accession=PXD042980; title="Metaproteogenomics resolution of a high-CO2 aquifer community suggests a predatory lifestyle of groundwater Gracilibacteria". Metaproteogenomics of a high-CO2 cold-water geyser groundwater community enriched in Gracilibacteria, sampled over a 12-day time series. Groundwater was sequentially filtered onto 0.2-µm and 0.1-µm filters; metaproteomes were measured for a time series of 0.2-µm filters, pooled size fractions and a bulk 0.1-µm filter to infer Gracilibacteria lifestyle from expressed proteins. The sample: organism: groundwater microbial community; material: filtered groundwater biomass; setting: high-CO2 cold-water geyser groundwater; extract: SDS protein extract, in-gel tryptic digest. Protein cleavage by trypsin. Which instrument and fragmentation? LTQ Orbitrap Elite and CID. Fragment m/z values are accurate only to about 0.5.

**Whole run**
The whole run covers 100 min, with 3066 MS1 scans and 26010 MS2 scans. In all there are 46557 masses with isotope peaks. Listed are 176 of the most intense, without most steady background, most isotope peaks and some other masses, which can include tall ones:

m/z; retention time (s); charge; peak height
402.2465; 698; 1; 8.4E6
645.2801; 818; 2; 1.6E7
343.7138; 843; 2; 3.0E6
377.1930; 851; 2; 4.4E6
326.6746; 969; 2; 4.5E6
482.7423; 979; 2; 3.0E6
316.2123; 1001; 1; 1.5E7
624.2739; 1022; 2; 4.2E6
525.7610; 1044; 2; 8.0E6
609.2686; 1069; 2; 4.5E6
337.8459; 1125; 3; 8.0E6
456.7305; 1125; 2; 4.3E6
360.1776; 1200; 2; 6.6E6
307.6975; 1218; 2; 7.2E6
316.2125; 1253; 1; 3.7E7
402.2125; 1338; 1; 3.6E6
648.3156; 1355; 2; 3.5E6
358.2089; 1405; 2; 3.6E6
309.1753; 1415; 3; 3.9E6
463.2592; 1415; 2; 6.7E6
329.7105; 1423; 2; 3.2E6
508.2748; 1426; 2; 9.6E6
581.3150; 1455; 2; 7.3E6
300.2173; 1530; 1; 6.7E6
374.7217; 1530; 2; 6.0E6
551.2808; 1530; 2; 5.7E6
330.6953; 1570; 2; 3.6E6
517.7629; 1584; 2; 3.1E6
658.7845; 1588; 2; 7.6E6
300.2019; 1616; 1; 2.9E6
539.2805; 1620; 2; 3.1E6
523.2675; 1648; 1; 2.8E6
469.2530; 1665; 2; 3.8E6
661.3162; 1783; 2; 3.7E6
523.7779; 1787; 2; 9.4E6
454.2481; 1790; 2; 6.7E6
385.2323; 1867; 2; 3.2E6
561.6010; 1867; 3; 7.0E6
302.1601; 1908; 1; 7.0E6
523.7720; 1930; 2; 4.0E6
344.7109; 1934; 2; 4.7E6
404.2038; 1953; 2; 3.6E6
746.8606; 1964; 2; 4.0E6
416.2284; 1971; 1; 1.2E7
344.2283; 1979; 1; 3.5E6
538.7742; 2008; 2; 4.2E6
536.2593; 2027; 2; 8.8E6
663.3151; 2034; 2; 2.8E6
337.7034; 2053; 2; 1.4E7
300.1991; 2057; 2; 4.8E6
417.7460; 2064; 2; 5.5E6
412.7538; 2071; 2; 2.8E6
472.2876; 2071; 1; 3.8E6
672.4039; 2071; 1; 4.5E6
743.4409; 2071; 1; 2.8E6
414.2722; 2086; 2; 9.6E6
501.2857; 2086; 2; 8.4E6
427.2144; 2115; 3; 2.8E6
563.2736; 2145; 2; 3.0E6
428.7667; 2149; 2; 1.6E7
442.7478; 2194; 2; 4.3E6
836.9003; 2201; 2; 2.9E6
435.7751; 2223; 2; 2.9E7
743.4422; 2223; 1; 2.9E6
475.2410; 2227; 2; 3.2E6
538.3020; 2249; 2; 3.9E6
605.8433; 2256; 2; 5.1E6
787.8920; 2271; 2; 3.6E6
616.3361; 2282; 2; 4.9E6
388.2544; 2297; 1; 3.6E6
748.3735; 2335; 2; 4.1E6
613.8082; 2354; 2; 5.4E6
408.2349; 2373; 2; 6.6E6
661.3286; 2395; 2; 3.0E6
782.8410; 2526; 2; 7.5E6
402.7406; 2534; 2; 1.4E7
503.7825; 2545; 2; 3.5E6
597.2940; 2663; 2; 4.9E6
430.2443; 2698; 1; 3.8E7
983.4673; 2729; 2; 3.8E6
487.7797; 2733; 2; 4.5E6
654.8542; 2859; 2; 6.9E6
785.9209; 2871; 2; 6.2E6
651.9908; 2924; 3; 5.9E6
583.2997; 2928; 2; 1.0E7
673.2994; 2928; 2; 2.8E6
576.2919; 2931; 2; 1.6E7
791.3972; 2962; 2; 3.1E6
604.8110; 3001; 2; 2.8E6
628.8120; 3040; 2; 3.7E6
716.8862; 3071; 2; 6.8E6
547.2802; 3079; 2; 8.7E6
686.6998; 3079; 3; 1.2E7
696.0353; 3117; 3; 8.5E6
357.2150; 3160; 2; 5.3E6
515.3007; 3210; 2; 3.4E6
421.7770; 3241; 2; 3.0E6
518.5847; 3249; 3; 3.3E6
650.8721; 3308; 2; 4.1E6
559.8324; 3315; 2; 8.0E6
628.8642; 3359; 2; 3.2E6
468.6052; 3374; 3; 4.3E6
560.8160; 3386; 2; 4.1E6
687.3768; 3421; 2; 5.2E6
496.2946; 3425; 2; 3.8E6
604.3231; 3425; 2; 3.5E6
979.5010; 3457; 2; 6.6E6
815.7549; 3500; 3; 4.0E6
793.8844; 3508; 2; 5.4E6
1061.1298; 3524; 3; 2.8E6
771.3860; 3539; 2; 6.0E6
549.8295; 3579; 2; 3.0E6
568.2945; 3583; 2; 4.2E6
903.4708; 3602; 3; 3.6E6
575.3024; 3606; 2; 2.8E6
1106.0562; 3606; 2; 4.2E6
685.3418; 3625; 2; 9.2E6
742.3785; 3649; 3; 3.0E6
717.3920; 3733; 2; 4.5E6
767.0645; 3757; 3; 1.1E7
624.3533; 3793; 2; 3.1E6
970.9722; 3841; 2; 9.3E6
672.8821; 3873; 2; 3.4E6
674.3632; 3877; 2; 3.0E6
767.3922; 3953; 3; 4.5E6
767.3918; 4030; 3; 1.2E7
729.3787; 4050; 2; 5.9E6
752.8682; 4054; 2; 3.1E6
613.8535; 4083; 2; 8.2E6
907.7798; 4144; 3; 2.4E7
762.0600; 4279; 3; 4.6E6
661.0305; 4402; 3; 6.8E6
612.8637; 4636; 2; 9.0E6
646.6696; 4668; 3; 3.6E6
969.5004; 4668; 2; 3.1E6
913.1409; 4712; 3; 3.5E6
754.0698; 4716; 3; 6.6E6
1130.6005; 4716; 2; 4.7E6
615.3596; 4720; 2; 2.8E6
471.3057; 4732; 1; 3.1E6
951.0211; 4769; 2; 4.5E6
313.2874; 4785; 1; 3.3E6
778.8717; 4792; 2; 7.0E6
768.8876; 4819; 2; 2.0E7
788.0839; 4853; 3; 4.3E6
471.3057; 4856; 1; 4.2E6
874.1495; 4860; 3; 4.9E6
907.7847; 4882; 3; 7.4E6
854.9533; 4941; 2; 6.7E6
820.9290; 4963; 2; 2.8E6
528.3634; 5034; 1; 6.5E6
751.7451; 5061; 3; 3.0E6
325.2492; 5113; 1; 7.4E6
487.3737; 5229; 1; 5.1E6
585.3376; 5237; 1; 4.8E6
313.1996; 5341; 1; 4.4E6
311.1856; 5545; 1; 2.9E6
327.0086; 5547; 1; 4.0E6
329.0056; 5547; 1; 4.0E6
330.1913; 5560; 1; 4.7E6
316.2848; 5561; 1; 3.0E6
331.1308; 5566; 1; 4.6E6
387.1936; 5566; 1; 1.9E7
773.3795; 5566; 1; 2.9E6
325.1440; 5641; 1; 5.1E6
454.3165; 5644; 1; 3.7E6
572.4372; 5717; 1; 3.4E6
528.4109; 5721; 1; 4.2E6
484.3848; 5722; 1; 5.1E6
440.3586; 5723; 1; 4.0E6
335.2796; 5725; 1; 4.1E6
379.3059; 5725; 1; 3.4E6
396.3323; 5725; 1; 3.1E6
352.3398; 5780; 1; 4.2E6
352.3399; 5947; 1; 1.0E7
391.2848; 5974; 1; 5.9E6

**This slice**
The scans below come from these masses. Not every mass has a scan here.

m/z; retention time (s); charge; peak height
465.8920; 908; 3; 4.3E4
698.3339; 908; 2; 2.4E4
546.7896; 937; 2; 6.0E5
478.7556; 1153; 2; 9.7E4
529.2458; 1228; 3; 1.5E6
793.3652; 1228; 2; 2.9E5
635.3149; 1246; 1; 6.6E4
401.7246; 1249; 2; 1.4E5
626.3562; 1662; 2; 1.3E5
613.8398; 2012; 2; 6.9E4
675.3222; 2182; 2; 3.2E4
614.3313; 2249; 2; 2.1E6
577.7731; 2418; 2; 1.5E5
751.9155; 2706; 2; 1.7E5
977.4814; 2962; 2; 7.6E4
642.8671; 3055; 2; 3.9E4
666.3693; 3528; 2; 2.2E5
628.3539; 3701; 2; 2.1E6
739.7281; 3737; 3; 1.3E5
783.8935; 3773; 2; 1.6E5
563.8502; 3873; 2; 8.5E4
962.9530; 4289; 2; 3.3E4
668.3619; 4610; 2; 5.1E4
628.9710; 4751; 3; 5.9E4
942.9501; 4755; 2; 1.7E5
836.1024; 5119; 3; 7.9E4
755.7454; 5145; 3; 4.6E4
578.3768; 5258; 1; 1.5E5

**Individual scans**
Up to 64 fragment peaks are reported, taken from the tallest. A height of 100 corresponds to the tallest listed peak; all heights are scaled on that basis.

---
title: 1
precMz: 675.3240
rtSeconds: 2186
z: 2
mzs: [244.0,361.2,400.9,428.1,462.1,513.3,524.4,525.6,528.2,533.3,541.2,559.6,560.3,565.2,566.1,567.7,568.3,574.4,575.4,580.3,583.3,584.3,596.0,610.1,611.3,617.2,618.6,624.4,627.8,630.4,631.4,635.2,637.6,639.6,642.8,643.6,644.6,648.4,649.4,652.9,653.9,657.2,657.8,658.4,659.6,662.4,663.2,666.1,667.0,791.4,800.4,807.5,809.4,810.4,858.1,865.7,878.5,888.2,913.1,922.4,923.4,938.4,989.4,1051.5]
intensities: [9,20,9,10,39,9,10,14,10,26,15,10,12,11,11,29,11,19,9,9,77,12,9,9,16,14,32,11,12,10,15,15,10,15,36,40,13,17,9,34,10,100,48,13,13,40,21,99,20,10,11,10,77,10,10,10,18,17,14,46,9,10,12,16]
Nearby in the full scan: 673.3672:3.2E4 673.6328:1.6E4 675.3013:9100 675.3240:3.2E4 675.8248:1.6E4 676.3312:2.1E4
Matches:
* LANELM[Oxidation]EATEGR [0.99]
Marked peaks: 666.1 is precursor-H2O^2, 809.4 is y7, 583.3 is y10^2, 922.4 is y8, 662.4 is y6, 462.1 is y4, 618.6 is y11^2, 533.3 is y5, 361.2 is y3, 888.2 is b8, 1051.5 is y9, 541.2 is b5, 989.4 is b9, 800.4 is b7-NH3, 428.1 is b4, 810.4 is y7 iso1, 524.4 is b5-NH3, 513.3 is a5, 923.4 is y8 iso1

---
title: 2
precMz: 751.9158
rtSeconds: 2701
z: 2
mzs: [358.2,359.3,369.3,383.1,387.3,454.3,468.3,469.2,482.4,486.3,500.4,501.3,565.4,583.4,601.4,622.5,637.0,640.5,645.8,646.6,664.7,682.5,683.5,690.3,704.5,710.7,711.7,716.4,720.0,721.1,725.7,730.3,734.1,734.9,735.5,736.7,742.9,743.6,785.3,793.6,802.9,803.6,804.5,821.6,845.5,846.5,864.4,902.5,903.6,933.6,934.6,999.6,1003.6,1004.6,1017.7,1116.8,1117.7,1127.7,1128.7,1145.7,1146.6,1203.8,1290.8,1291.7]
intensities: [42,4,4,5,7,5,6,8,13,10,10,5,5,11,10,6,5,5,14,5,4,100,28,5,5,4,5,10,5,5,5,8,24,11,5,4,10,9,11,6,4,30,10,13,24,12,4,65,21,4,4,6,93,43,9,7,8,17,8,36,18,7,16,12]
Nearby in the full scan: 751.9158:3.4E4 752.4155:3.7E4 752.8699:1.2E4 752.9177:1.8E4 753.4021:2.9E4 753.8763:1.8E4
Matches:
* LVSSITGYPVQPNK [0.99]
Marked peaks: 682.5 is y6, 1003.6 is y9, 902.5 is y8, 1004.6 is y9 iso1, 358.2 is y3, 1145.7 is b11, 683.5 is y6 iso1, 845.5 is y7, 903.6 is y8 iso1, 1146.6 is b11 iso1, 1127.7 is b11-H2O, 1290.8 is y12, 645.8 is y12^2, 482.4 is b5-H2O, 821.6 is b8, 846.5 is y7 iso1, 1291.7 is y12 iso1, 583.4 is b6-H2O, 500.4 is b5, 601.4 is b6, 742.9 is precursor-H2O^2, 486.3 is y4, 1017.7 is b10, 1117.7 is a11, 469.2 is y4-NH3, 1203.8 is y11, 387.3 is b4, 1116.8 is y10, 999.6 is b10-H2O, 468.3 is y4-H2O, 640.5 is b7-H2O, 501.3 is b5 iso1, 369.3 is b4-H2O

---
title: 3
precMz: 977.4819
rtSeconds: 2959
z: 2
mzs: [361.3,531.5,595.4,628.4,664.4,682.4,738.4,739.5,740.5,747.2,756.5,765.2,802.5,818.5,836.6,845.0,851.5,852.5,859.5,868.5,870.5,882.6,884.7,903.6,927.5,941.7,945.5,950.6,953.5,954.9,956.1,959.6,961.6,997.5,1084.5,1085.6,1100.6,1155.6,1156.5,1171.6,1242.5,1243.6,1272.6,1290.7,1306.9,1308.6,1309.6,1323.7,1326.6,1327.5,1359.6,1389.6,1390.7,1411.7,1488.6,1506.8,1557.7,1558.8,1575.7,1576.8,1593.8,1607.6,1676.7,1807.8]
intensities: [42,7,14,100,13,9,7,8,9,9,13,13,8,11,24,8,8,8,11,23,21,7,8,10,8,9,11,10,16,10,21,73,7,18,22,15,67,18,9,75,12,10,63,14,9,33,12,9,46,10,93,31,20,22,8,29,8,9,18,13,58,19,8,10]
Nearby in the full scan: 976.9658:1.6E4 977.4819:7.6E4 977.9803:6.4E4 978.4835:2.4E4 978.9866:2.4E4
Matches:
* FAQTFSTADDNQPAVTIK [0.99]
Marked peaks: 628.4 is y6, 1359.6 is y13, 1171.6 is y11, 1100.6 is y10, 1272.6 is y12, 1593.8 is b15, 1326.6 is b12, 361.3 is y3, 1308.6 is b12-H2O, 1506.8 is y14, 836.6 is b8-H2O, 868.5 is y16^2, 1084.5 is b10, 870.5 is y8, 1575.7 is b15-H2O, 1085.6 is b10 iso1, 595.4 is b5, 1576.8 is b15-H2O iso1, 664.4 is b6-H2O, 765.2 is b7-H2O, 756.5 is y7, 859.5 is y16-H2O^2, 1807.8 is b17, 1327.5 is b12 iso1, 682.4 is b6, 852.5 is y8-H2O, 739.5 is y7-NH3, 1488.6 is y14-H2O, 1676.7 is b16-H2O, 531.5 is y5, 738.4 is y7-H2O

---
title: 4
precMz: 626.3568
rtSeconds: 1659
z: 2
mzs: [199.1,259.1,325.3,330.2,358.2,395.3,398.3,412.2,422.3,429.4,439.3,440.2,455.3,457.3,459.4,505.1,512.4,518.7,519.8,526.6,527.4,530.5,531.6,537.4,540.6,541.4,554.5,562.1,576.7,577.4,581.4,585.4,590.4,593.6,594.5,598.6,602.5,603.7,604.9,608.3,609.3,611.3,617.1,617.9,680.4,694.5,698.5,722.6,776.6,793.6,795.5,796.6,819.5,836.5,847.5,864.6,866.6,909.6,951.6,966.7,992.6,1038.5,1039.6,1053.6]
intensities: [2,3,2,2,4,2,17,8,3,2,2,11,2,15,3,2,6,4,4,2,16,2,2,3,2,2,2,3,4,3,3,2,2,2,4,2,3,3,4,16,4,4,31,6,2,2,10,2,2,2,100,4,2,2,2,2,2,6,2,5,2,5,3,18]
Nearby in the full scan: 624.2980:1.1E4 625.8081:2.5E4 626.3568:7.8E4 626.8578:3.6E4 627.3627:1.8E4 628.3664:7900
Matches:
* VVSGNPPAAAQIK [0.99]
Marked peaks: 795.5 is y8, 617.1 is precursor-H2O^2, 1053.6 is y11, 398.3 is y8^2, 527.4 is y11^2, 457.3 is b5, 440.2 is b5-NH3, 698.5 is y7, 909.6 is y9, 512.4 is y5-H2O, 966.7 is y10, 796.6 is y8 iso1, 459.4 is y4, 537.4 is b6-NH3, 864.6 is b10, 530.5 is y5, 429.4 is a5, 554.5 is b6, 722.6 is b8, 776.6 is b9-NH3, 439.3 is b5-H2O, 847.5 is b10-NH3, 793.6 is b9, 992.6 is b11, 325.3 is b4-H2O

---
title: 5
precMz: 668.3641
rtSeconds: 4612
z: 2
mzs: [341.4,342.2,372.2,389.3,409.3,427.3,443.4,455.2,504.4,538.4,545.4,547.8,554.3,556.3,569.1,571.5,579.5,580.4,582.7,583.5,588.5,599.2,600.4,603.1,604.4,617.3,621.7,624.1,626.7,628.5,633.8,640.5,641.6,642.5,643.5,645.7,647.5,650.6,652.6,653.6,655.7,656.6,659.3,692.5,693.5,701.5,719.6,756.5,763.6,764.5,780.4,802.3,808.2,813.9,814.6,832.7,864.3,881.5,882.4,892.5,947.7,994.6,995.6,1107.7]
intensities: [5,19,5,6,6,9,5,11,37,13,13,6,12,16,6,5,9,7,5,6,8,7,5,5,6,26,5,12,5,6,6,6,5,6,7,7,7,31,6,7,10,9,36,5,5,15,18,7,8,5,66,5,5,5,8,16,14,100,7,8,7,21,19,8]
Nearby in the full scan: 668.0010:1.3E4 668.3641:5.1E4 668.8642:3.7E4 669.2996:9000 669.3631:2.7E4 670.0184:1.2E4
Matches:
* LDLLTYLDQNK [0.99]
Marked peaks: 881.5 is y7, 780.4 is y6, 504.4 is y4, 659.3 is precursor-H2O^2, 617.3 is y5, 994.6 is y8, 342.2 is b3, 719.6 is b6, 832.7 is b7, 556.3 is b5, 701.5 is b6-H2O, 545.4 is y9-H2O^2, 538.4 is b5-H2O, 554.3 is y9^2, 455.2 is b4, 427.3 is a4, 1107.7 is y9, 814.6 is b7-H2O, 882.4 is y7 iso1, 947.7 is b8, 389.3 is y3, 372.2 is y3-NH3

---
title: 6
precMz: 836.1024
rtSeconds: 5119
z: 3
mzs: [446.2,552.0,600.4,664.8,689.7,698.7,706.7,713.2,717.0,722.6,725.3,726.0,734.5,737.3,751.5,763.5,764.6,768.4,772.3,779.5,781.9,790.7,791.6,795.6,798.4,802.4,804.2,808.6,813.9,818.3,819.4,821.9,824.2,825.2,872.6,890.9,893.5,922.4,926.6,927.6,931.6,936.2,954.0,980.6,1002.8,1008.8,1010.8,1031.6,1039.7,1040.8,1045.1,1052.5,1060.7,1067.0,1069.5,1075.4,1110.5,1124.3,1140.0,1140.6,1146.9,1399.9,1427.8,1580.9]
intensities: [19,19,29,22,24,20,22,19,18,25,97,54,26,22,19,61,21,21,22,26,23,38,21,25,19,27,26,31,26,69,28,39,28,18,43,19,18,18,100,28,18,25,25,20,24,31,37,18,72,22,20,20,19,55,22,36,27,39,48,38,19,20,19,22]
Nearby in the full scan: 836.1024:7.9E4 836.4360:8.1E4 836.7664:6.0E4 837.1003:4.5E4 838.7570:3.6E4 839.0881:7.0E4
Matches:
* NLFAGN[Deamidated]GYAGLSETALYYIGGIIK [0.70]
Marked peaks: 926.6 is y8, 725.3 is b15-H2O^2, 1039.7 is y9, 763.5 is y7, 1067.0 is y21^2, 1140.0 is y22^2, 872.6 is b17^2, 1124.3 is b22^2, 790.7 is b16^2 or y15-H2O^2, 1010.8 is b19^2, 600.4 is y6, 927.6 is y8 iso1, 734.5 is b15^2, 954.0 is b18^2, 936.2 is y18-H2O^2, 1002.8 is y19^2, 781.9 is b16-H2O^2, 1040.8 is y9 iso1, 1580.9 is b16, 764.6 is y7 iso1, 698.7 is b14^2, 1427.8 is y13, 446.2 is b4

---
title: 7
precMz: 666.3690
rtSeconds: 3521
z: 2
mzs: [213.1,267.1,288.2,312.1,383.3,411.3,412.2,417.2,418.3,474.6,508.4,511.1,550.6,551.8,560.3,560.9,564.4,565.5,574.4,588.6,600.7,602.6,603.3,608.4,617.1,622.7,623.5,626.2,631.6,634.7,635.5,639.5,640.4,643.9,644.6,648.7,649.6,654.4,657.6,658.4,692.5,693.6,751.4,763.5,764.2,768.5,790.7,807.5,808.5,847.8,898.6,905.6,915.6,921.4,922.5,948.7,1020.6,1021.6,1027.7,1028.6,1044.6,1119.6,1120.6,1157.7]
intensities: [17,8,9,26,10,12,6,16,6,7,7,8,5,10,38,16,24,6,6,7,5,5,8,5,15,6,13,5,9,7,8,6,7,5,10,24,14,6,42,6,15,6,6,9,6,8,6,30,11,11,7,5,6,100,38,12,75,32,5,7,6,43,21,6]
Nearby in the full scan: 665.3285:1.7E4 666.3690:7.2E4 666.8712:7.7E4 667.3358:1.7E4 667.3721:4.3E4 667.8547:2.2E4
Matches:
* VLVVNDQFELR [0.99]
Marked peaks: 921.4 is y7, 1020.6 is y8, 1119.6 is y9, 657.6 is precursor-H2O^2, 922.5 is y7 iso1, 560.3 is y9^2, 1021.6 is y8 iso1, 807.5 is y6, 312.1 is b3, 564.4 is y4, 1120.6 is y9 iso1, 213.1 is b2, 417.2 is y3, 692.5 is y5, 617.1 is y10^2, 623.5 is b6-NH3, 411.3 is b4, 808.5 is y6 iso1, 383.3 is a4, 288.2 is y2, 768.5 is b7, 898.6 is b8-NH3, 508.4 is b5-NH3, 640.4 is b6, 1044.6 is b9, 751.4 is b7-NH3, 565.5 is y4 iso1, 693.6 is y5 iso1, 418.3 is y3 iso1, 915.6 is b8, 1157.7 is b10, 1027.7 is b9-NH3

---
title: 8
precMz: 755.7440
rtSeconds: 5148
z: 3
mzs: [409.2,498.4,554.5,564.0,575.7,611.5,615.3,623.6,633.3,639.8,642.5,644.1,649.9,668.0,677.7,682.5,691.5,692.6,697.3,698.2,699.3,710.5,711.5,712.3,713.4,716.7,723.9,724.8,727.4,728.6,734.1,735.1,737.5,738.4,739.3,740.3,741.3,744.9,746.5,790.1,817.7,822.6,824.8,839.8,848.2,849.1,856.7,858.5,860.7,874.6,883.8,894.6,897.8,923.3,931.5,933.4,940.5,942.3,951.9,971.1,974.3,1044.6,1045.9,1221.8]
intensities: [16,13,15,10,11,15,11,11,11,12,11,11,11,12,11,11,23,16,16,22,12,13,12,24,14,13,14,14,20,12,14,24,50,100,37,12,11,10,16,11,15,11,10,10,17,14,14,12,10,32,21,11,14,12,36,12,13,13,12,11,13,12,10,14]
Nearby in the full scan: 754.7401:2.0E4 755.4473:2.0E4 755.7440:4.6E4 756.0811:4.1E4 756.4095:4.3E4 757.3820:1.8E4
Matches: no peptide assigned

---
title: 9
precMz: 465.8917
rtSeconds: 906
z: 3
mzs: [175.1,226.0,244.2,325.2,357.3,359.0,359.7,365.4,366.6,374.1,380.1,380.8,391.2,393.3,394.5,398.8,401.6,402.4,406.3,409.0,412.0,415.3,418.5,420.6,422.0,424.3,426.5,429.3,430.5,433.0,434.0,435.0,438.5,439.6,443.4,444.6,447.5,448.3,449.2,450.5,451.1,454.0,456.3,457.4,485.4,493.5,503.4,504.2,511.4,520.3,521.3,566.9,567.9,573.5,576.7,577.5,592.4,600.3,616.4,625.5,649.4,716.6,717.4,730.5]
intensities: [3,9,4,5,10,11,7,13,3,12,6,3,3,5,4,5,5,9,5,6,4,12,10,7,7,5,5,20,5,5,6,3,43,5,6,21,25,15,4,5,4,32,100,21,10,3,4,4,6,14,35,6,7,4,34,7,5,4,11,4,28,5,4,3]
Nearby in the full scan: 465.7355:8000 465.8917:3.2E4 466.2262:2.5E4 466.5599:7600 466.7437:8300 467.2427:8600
Matches:
* DKLENM[Oxidation]GAQM[Oxidation]VK [0.99]
Marked peaks: 438.5 is b8^2, 521.3 is y4, 576.7 is y10^2, 649.4 is y6, 429.3 is b8-H2O^2, 520.3 is y9^2, 365.4 is b6-H2O^2, 374.1 is b6^2, 616.4 is b11-H2O^2, 357.3 is b3, 226.0 is b2-H2O, 393.3 is y3, 592.4 is y5, 600.3 is b5, 244.2 is b2

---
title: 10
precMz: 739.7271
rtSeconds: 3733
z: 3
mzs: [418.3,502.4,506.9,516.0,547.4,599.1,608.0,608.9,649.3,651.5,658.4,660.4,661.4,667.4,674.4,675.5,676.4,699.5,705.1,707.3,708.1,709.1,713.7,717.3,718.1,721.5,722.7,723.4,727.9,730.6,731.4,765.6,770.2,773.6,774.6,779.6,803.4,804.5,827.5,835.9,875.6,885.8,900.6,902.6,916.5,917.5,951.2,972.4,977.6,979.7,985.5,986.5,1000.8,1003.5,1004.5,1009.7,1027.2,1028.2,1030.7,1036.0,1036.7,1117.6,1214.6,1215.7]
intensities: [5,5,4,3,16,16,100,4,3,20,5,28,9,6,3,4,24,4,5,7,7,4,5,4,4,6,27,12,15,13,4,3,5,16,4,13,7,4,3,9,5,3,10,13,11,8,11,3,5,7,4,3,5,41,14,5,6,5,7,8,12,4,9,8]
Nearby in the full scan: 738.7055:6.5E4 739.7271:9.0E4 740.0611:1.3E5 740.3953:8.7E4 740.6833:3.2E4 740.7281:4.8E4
Matches:
* KAPVYDELSPSQELLETGIK [0.99]
Marked peaks: 608.0 is y11^2, 1003.5 is b9, 660.4 is y6, 722.7 is b13^2, 651.5 is y12^2, 773.6 is y7, 547.4 is y5, 599.1 is y11-H2O^2, 1004.5 is b9 iso1, 779.6 is b14^2, 902.6 is y8, 916.5 is b8, 951.2 is b17^2, 900.6 is b16^2, 661.4 is y6 iso1, 1214.6 is y11, 835.9 is b15^2, 1215.7 is y11 iso1, 917.5 is b8 iso1, 1030.7 is y9, 979.7 is b18^2, 803.4 is b7, 658.4 is b12^2, 418.3 is y4, 1009.7 is y18^2, 1117.6 is y10, 774.6 is y7 iso1, 804.5 is b7 iso1, 985.5 is b9-H2O, 674.4 is b6

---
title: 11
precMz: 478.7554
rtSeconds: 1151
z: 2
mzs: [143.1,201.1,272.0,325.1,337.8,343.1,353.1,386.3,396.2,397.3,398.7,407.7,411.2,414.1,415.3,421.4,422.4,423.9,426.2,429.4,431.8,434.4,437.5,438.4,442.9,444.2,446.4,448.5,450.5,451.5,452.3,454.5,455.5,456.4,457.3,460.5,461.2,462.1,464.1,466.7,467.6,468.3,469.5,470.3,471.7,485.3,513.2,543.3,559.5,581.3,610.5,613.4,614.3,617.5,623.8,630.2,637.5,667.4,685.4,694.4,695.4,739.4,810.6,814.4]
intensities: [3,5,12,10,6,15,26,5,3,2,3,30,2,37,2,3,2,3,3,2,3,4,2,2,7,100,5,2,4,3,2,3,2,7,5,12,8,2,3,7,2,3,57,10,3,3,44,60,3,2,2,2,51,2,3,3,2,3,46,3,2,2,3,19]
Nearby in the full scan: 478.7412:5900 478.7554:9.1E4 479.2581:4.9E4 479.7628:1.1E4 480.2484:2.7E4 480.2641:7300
Matches:
* AAEAAVPEAK [0.99]
Marked peaks: 444.2 is y4, 543.3 is y5, 469.5 is precursor-H2O^2, 614.3 is y6, 685.4 is y7, 513.2 is b6, 414.1 is b5, 407.7 is y8^2, 814.4 is y8, 343.1 is b4, 272.0 is b3, 325.1 is b4-H2O, 201.1 is y2-NH3, 143.1 is b2, 426.2 is y4-H2O, 396.2 is b5-H2O, 667.4 is y7-H2O, 739.4 is b8, 415.3 is b5 iso1

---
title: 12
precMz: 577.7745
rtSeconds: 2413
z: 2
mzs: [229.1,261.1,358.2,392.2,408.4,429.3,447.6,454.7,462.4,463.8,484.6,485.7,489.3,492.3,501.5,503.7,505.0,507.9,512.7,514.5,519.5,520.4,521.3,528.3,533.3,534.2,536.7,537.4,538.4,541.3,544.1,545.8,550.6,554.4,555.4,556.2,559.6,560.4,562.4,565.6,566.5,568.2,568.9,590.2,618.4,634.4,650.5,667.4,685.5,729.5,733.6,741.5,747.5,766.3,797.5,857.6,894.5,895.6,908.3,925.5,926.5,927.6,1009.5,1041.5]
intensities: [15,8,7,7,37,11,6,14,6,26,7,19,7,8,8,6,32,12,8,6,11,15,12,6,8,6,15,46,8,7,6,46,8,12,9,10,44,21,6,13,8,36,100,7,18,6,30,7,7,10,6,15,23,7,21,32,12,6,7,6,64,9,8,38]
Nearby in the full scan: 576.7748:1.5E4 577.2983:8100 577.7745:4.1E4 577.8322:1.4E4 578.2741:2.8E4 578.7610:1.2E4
Matches:
* IDEM[Oxidation]IEFNK [0.99]
Marked peaks: 568.9 is precursor-H2O^2, 926.5 is y7, 537.4 is y4, 1041.5 is y8, 408.4 is y3, 650.5 is y5, 463.8 is y7^2, 747.5 is b6, 797.5 is y6, 618.4 is b5, 229.1 is b2, 894.5 is b7, 729.5 is b6-H2O, 927.6 is y7 iso1, 538.4 is y4 iso1, 358.2 is b3, 895.6 is b7 iso1

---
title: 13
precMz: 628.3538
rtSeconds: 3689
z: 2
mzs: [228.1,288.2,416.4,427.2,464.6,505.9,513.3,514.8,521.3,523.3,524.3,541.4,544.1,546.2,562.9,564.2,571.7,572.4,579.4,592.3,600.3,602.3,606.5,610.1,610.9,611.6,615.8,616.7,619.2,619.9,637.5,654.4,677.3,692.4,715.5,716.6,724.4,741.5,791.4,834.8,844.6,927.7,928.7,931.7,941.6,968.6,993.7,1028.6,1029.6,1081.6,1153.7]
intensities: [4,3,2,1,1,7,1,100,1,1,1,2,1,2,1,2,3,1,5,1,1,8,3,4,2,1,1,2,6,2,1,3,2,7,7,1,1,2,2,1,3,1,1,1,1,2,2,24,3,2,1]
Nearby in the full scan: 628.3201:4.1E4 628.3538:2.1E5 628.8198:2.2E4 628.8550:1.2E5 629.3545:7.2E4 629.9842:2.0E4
Matches:
* LNPSEISNLIR [0.99]
Marked peaks: 514.8 is y9^2, 1028.6 is y9, 602.3 is y5, 715.5 is y6, 505.9 is y9-H2O^2, 228.1 is b2, 844.6 is y7, 288.2 is y2, 1029.6 is y9 iso1, 654.4 is b6, 1081.6 is b10, 716.6 is y6 iso1

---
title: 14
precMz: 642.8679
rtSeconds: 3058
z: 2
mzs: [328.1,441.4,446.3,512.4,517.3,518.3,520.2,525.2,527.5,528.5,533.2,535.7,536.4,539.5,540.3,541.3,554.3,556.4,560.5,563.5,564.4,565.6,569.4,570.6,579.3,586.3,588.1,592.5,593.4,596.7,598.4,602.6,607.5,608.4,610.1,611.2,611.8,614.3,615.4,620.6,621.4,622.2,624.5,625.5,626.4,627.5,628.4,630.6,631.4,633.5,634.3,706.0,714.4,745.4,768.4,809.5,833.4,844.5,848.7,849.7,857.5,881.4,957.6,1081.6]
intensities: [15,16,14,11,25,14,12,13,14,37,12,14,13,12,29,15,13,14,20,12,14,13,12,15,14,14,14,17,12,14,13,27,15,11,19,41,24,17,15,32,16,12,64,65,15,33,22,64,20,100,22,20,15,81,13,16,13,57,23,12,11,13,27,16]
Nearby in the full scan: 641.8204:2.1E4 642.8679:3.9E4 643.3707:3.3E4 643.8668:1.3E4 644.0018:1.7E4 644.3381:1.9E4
Matches:
* IDVLVNNAGITR [0.95]
Marked peaks: 633.5 is precursor-H2O^2, 745.4 is y7, 844.5 is y8, 540.3 is b5, 957.6 is y9, 517.3 is y5, 614.3 is y6-NH3, 441.4 is b4, 328.1 is b3, 586.3 is y11^2, 446.3 is y4, 768.4 is b7, 512.4 is a5

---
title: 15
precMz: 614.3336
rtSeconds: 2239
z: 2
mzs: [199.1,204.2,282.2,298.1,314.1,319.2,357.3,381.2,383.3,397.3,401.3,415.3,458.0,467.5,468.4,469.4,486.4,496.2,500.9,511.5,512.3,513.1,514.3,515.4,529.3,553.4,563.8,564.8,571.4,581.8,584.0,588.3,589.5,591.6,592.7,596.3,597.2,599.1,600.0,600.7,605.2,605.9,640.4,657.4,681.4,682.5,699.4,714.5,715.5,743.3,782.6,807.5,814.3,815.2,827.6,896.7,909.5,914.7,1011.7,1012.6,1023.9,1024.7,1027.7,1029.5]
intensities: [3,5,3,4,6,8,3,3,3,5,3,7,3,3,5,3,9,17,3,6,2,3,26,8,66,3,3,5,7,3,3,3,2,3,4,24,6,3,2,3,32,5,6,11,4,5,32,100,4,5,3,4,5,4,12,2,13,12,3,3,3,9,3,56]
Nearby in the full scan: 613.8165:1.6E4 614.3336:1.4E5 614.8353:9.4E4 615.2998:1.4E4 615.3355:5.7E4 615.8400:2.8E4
Matches:
* VVN[Deamidated]SLGQPIDGK [0.99]
Marked peaks: 714.5 is y7, 529.3 is y5, 1029.5 is y10, 605.2 is precursor-H2O^2, 699.4 is b7, 514.3 is b5, 496.2 is b5-H2O, 909.5 is b9, 827.6 is y8, 914.7 is y9, 657.4 is y6, 1024.7 is b10, 486.4 is a5, 515.4 is b5 iso1, 319.2 is y3, 415.3 is y4-NH3, 571.4 is b6, 640.4 is y6-NH3, 314.1 is b3, 204.2 is y2, 715.5 is y7 iso1, 681.4 is b7-H2O, 553.4 is b6-H2O, 199.1 is b2, 401.3 is b4, 383.3 is b4-H2O

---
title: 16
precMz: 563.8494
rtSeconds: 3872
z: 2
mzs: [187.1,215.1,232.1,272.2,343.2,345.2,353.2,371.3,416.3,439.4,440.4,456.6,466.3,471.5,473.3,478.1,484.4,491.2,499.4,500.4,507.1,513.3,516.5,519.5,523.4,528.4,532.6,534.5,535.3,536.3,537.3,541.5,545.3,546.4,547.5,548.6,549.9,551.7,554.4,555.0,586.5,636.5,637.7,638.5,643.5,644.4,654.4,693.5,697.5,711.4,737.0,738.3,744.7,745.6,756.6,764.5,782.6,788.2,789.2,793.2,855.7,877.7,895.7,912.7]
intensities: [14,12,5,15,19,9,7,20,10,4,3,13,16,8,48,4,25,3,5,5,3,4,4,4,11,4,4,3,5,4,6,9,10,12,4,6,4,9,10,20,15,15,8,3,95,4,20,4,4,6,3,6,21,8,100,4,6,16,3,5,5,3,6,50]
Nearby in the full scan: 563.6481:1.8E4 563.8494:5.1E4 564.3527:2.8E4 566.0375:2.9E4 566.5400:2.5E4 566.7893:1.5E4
Matches:
* TLGIVGLGAIGR [0.99]
Marked peaks: 643.5 is y7, 912.7 is y10, 473.3 is y5, 484.4 is b5, 654.4 is b7, 555.0 is precursor-H2O^2, 466.3 is b5-H2O, 586.5 is y6, 272.2 is b3, 636.5 is b7-H2O, 187.1 is a2, 215.1 is b2, 523.4 is b6-H2O, 416.3 is y4, 541.5 is b6, 345.2 is y3, 895.7 is b10, 782.6 is b9, 711.4 is b8, 232.1 is y2, 855.7 is y9, 764.5 is b9-H2O, 644.4 is y7 iso1, 693.5 is b8-H2O, 877.7 is b10-H2O

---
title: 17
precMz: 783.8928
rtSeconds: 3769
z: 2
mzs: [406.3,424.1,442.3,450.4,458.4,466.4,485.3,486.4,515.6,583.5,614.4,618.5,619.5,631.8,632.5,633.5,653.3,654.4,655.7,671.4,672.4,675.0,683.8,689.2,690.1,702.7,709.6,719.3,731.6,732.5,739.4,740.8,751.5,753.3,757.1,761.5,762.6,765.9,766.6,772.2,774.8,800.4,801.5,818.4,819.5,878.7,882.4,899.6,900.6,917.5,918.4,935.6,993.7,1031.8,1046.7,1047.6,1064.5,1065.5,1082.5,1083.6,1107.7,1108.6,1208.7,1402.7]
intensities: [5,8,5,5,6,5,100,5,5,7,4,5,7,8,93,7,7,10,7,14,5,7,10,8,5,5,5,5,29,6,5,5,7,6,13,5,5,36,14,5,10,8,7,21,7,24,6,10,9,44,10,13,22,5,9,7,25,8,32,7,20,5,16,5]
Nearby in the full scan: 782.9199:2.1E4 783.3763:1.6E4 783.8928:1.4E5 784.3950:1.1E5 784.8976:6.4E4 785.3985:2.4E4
Matches:
* EAGTTNDFVFPQIK [0.99]
Marked peaks: 485.3 is y4, 632.5 is y5, 917.5 is b9-H2O, 1082.5 is b10, 731.6 is y6, 1064.5 is b10-H2O, 878.7 is y7, 993.7 is y8, 818.4 is b8-H2O, 1107.7 is y9, 1208.7 is y10, 671.4 is b7-H2O, 935.6 is b9, 774.8 is precursor-H2O^2, 1083.6 is b10 iso1, 633.5 is y5 iso1, 732.5 is y6 iso1, 442.3 is b5-H2O, 486.4 is y4 iso1, 1108.6 is y9 iso1, 1402.7 is b13-H2O, 614.4 is y5-H2O

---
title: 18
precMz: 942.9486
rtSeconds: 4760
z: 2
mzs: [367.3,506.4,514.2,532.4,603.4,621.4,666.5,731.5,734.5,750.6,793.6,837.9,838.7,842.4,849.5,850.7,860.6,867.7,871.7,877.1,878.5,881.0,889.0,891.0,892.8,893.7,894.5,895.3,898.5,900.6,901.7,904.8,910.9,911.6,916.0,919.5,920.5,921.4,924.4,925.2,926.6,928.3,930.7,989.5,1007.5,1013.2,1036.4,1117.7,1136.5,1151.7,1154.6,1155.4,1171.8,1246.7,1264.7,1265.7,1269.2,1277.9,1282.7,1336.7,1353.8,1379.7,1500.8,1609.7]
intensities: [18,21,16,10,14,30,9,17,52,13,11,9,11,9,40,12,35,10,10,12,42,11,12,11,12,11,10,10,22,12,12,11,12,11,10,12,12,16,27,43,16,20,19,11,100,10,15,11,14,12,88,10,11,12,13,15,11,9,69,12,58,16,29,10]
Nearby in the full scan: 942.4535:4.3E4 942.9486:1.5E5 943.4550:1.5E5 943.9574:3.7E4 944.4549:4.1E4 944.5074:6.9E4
Matches:
* ELAAFAQFASDLDETTR [0.98]
Marked peaks: 1007.5 is y9, 1154.6 is y10, 1282.7 is y11, 1353.8 is y12, 734.5 is y6, 878.5 is b8, 849.5 is y7, 621.4 is y5, 1500.8 is y13, 506.4 is y4, 367.3 is b4-H2O, 731.5 is b7, 1379.7 is b13, 603.4 is b6, 1264.7 is b12, 850.7 is y7 iso1, 919.5 is y8-NH3, 1151.7 is b11, 1336.7 is y12-NH3, 1246.7 is b12-H2O, 989.5 is y9-H2O, 532.4 is b5, 1609.7 is b15

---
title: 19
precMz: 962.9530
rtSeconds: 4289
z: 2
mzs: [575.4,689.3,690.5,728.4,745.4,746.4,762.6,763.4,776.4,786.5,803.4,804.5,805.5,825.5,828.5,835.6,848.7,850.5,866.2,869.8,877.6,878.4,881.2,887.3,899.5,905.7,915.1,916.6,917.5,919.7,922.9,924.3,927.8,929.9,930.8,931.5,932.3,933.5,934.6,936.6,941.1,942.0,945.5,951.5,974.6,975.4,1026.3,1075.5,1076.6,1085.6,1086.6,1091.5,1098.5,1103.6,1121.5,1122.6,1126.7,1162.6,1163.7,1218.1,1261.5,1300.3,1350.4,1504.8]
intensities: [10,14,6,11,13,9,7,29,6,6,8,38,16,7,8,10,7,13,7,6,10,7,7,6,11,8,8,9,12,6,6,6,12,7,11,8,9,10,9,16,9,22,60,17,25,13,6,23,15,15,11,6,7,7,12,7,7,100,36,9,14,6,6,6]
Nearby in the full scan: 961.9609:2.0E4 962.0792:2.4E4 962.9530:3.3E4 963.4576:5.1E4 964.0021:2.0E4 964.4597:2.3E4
Matches:
* GDFTDQVSTGIDNWTLR [0.99]
Marked peaks: 1162.6 is y10, 804.5 is y6, 1163.7 is y10 iso1, 763.4 is b7, 974.6 is y8, 1075.5 is y9, 951.5 is b9, 805.5 is y6 iso1, 1076.6 is y9 iso1, 689.3 is y5, 850.5 is b8, 975.4 is y8 iso1, 745.4 is b7-H2O, 1121.5 is b11, 917.5 is y7, 899.5 is y7-H2O, 575.4 is y4, 933.5 is b9-H2O, 803.4 is y14^2, 1103.6 is b11-H2O, 1122.6 is b11 iso1, 1504.8 is y13, 690.5 is y5 iso1, 786.5 is y6-H2O

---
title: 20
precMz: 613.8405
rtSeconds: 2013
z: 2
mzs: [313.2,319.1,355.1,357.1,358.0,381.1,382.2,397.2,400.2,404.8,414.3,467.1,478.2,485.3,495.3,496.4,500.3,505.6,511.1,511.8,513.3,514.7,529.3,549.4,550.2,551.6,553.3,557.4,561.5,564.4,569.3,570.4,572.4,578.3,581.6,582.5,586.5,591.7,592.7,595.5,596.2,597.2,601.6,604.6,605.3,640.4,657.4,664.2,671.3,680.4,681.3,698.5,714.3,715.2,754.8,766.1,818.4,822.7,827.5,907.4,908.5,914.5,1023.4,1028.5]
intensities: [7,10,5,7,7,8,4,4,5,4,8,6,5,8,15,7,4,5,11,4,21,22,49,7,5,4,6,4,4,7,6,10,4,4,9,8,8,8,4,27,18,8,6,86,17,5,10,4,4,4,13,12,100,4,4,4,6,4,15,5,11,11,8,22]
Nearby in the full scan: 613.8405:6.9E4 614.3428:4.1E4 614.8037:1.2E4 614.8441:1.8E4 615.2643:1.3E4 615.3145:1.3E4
Compared with scan 15, the neutral mass is about 0.99 Da lighter. The peaks in common include that scan's y3, y5, y6, y7, y8 and y9.
Matches:
* VVNSLGQPIDGK [0.99]
Marked peaks: 714.3 is y7, 604.6 is precursor-H2O^2, 529.3 is y5, 514.7 is y10^2, 1028.5 is y10, 513.3 is b5, 827.5 is y8, 495.3 is b5-H2O, 681.3 is b7-NH3, 698.5 is b7, 908.5 is b9, 914.5 is y9, 319.1 is y3, 657.4 is y6, 570.4 is b6, 485.3 is a5, 414.3 is y4-H2O or y8^2, 1023.4 is b10, 313.2 is b3, 564.4 is y11^2, 553.3 is b6-NH3, 400.2 is b4, 680.4 is b7-H2O, 715.2 is y7 iso1

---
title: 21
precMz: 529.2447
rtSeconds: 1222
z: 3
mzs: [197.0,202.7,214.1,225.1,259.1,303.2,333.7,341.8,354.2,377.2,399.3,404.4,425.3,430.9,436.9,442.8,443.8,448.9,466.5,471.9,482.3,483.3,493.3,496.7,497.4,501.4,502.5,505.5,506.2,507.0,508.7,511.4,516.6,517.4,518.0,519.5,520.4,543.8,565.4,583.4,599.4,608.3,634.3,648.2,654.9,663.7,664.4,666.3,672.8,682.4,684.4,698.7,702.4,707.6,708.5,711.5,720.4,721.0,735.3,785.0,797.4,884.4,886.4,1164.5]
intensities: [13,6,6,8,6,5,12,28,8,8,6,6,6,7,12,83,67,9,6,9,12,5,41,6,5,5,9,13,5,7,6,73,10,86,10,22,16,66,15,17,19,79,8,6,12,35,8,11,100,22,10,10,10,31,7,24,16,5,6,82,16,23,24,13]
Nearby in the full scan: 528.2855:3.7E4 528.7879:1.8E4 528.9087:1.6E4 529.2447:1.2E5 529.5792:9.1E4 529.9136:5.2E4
Matches:
* QIEETTSDYDKEK [0.99]
Marked peaks: 672.8 is y11^2, 442.8 is y7^2, 608.3 is y10^2, 543.8 is y9^2, 493.3 is y8^2, 341.8 is y5^2, 711.5 is b12-H2O^2, 886.4 is b8-H2O, 884.4 is y7, 519.5 is y4, 682.4 is y5, 599.4 is y10-H2O^2, 797.4 is y6, 720.4 is b12^2 or y12-H2O^2, 1164.5 is b10-H2O, 482.3 is b4-H2O, 702.4 is b6, 684.4 is b6-H2O, 448.9 is y11^3, 354.2 is b3-NH3, 225.1 is b2-NH3, 202.7 is y3^2, 214.1 is a2, 399.3 is y6^2, 404.4 is y3, 259.1 is y2-NH3, 501.4 is y4-H2O

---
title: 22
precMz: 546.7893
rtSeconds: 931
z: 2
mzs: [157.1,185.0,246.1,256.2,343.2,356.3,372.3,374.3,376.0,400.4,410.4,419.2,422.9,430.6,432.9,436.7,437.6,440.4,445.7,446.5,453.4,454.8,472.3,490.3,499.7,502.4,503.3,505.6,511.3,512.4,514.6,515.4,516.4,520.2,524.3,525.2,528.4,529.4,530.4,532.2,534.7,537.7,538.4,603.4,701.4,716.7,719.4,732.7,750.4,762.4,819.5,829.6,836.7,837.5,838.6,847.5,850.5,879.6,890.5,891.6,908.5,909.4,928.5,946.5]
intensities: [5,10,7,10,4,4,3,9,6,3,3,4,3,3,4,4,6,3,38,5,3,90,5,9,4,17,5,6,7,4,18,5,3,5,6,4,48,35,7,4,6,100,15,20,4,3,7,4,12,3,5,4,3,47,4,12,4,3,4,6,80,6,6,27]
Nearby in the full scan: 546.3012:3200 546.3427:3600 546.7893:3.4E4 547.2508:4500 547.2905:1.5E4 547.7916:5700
Matches:
* AIASM[Oxidation]TQQVK [0.99]
Marked peaks: 537.7 is precursor-H2O^2, 454.8 is y8^2, 908.5 is y8, 837.5 is y7, 445.7 is y8-H2O^2, 946.5 is b9, 603.4 is y5, 502.4 is y4, 847.5 is b8, 750.4 is y6, 256.2 is b3, 374.3 is y3, 490.3 is b5, 511.3 is y9^2, 719.4 is b7, 928.5 is b9-H2O, 909.4 is y8 iso1, 503.3 is y4 iso1, 472.3 is b5-H2O, 890.5 is y8-H2O, 419.2 is y7^2, 356.3 is y3-H2O, 838.6 is y7 iso1, 343.2 is b4, 701.4 is b7-H2O

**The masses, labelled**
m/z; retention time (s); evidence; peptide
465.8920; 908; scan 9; DKLENM[Oxidation]GAQM[Oxidation]VK
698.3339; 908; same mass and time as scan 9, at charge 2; DKLENM[Oxidation]GAQM[Oxidation]VK
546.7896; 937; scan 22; AIASM[Oxidation]TQQVK
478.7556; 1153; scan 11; AAEAAVPEAK
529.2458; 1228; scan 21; QIEETTSDYDKEK
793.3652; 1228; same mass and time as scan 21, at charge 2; QIEETTSDYDKEK
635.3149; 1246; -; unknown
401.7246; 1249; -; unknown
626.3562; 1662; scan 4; VVSGNPPAAAQIK
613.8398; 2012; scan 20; VVNSLGQPIDGK
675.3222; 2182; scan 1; LANELM[Oxidation]EATEGR
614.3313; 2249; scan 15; VVN[Deamidated]SLGQPIDGK
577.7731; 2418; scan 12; IDEM[Oxidation]IEFNK
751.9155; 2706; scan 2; LVSSITGYPVQPNK
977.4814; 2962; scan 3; FAQTFSTADDNQPAVTIK
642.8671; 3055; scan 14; IDVLVNNAGITR
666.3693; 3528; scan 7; VLVVNDQFELR
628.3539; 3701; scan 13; LNPSEISNLIR
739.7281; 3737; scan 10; KAPVYDELSPSQELLETGIK
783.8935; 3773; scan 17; EAGTTNDFVFPQIK
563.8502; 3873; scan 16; TLGIVGLGAIGR
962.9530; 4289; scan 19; GDFTDQVSTGIDNWTLR
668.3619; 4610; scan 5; LDLLTYLDQNK
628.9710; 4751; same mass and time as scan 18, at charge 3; ELAAFAQFASDLDETTR
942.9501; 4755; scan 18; ELAAFAQFASDLDETTR
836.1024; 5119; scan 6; NLFAGN[Deamidated]GYAGLSETALYYIGGIIK (uncertain)
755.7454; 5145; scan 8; unknown
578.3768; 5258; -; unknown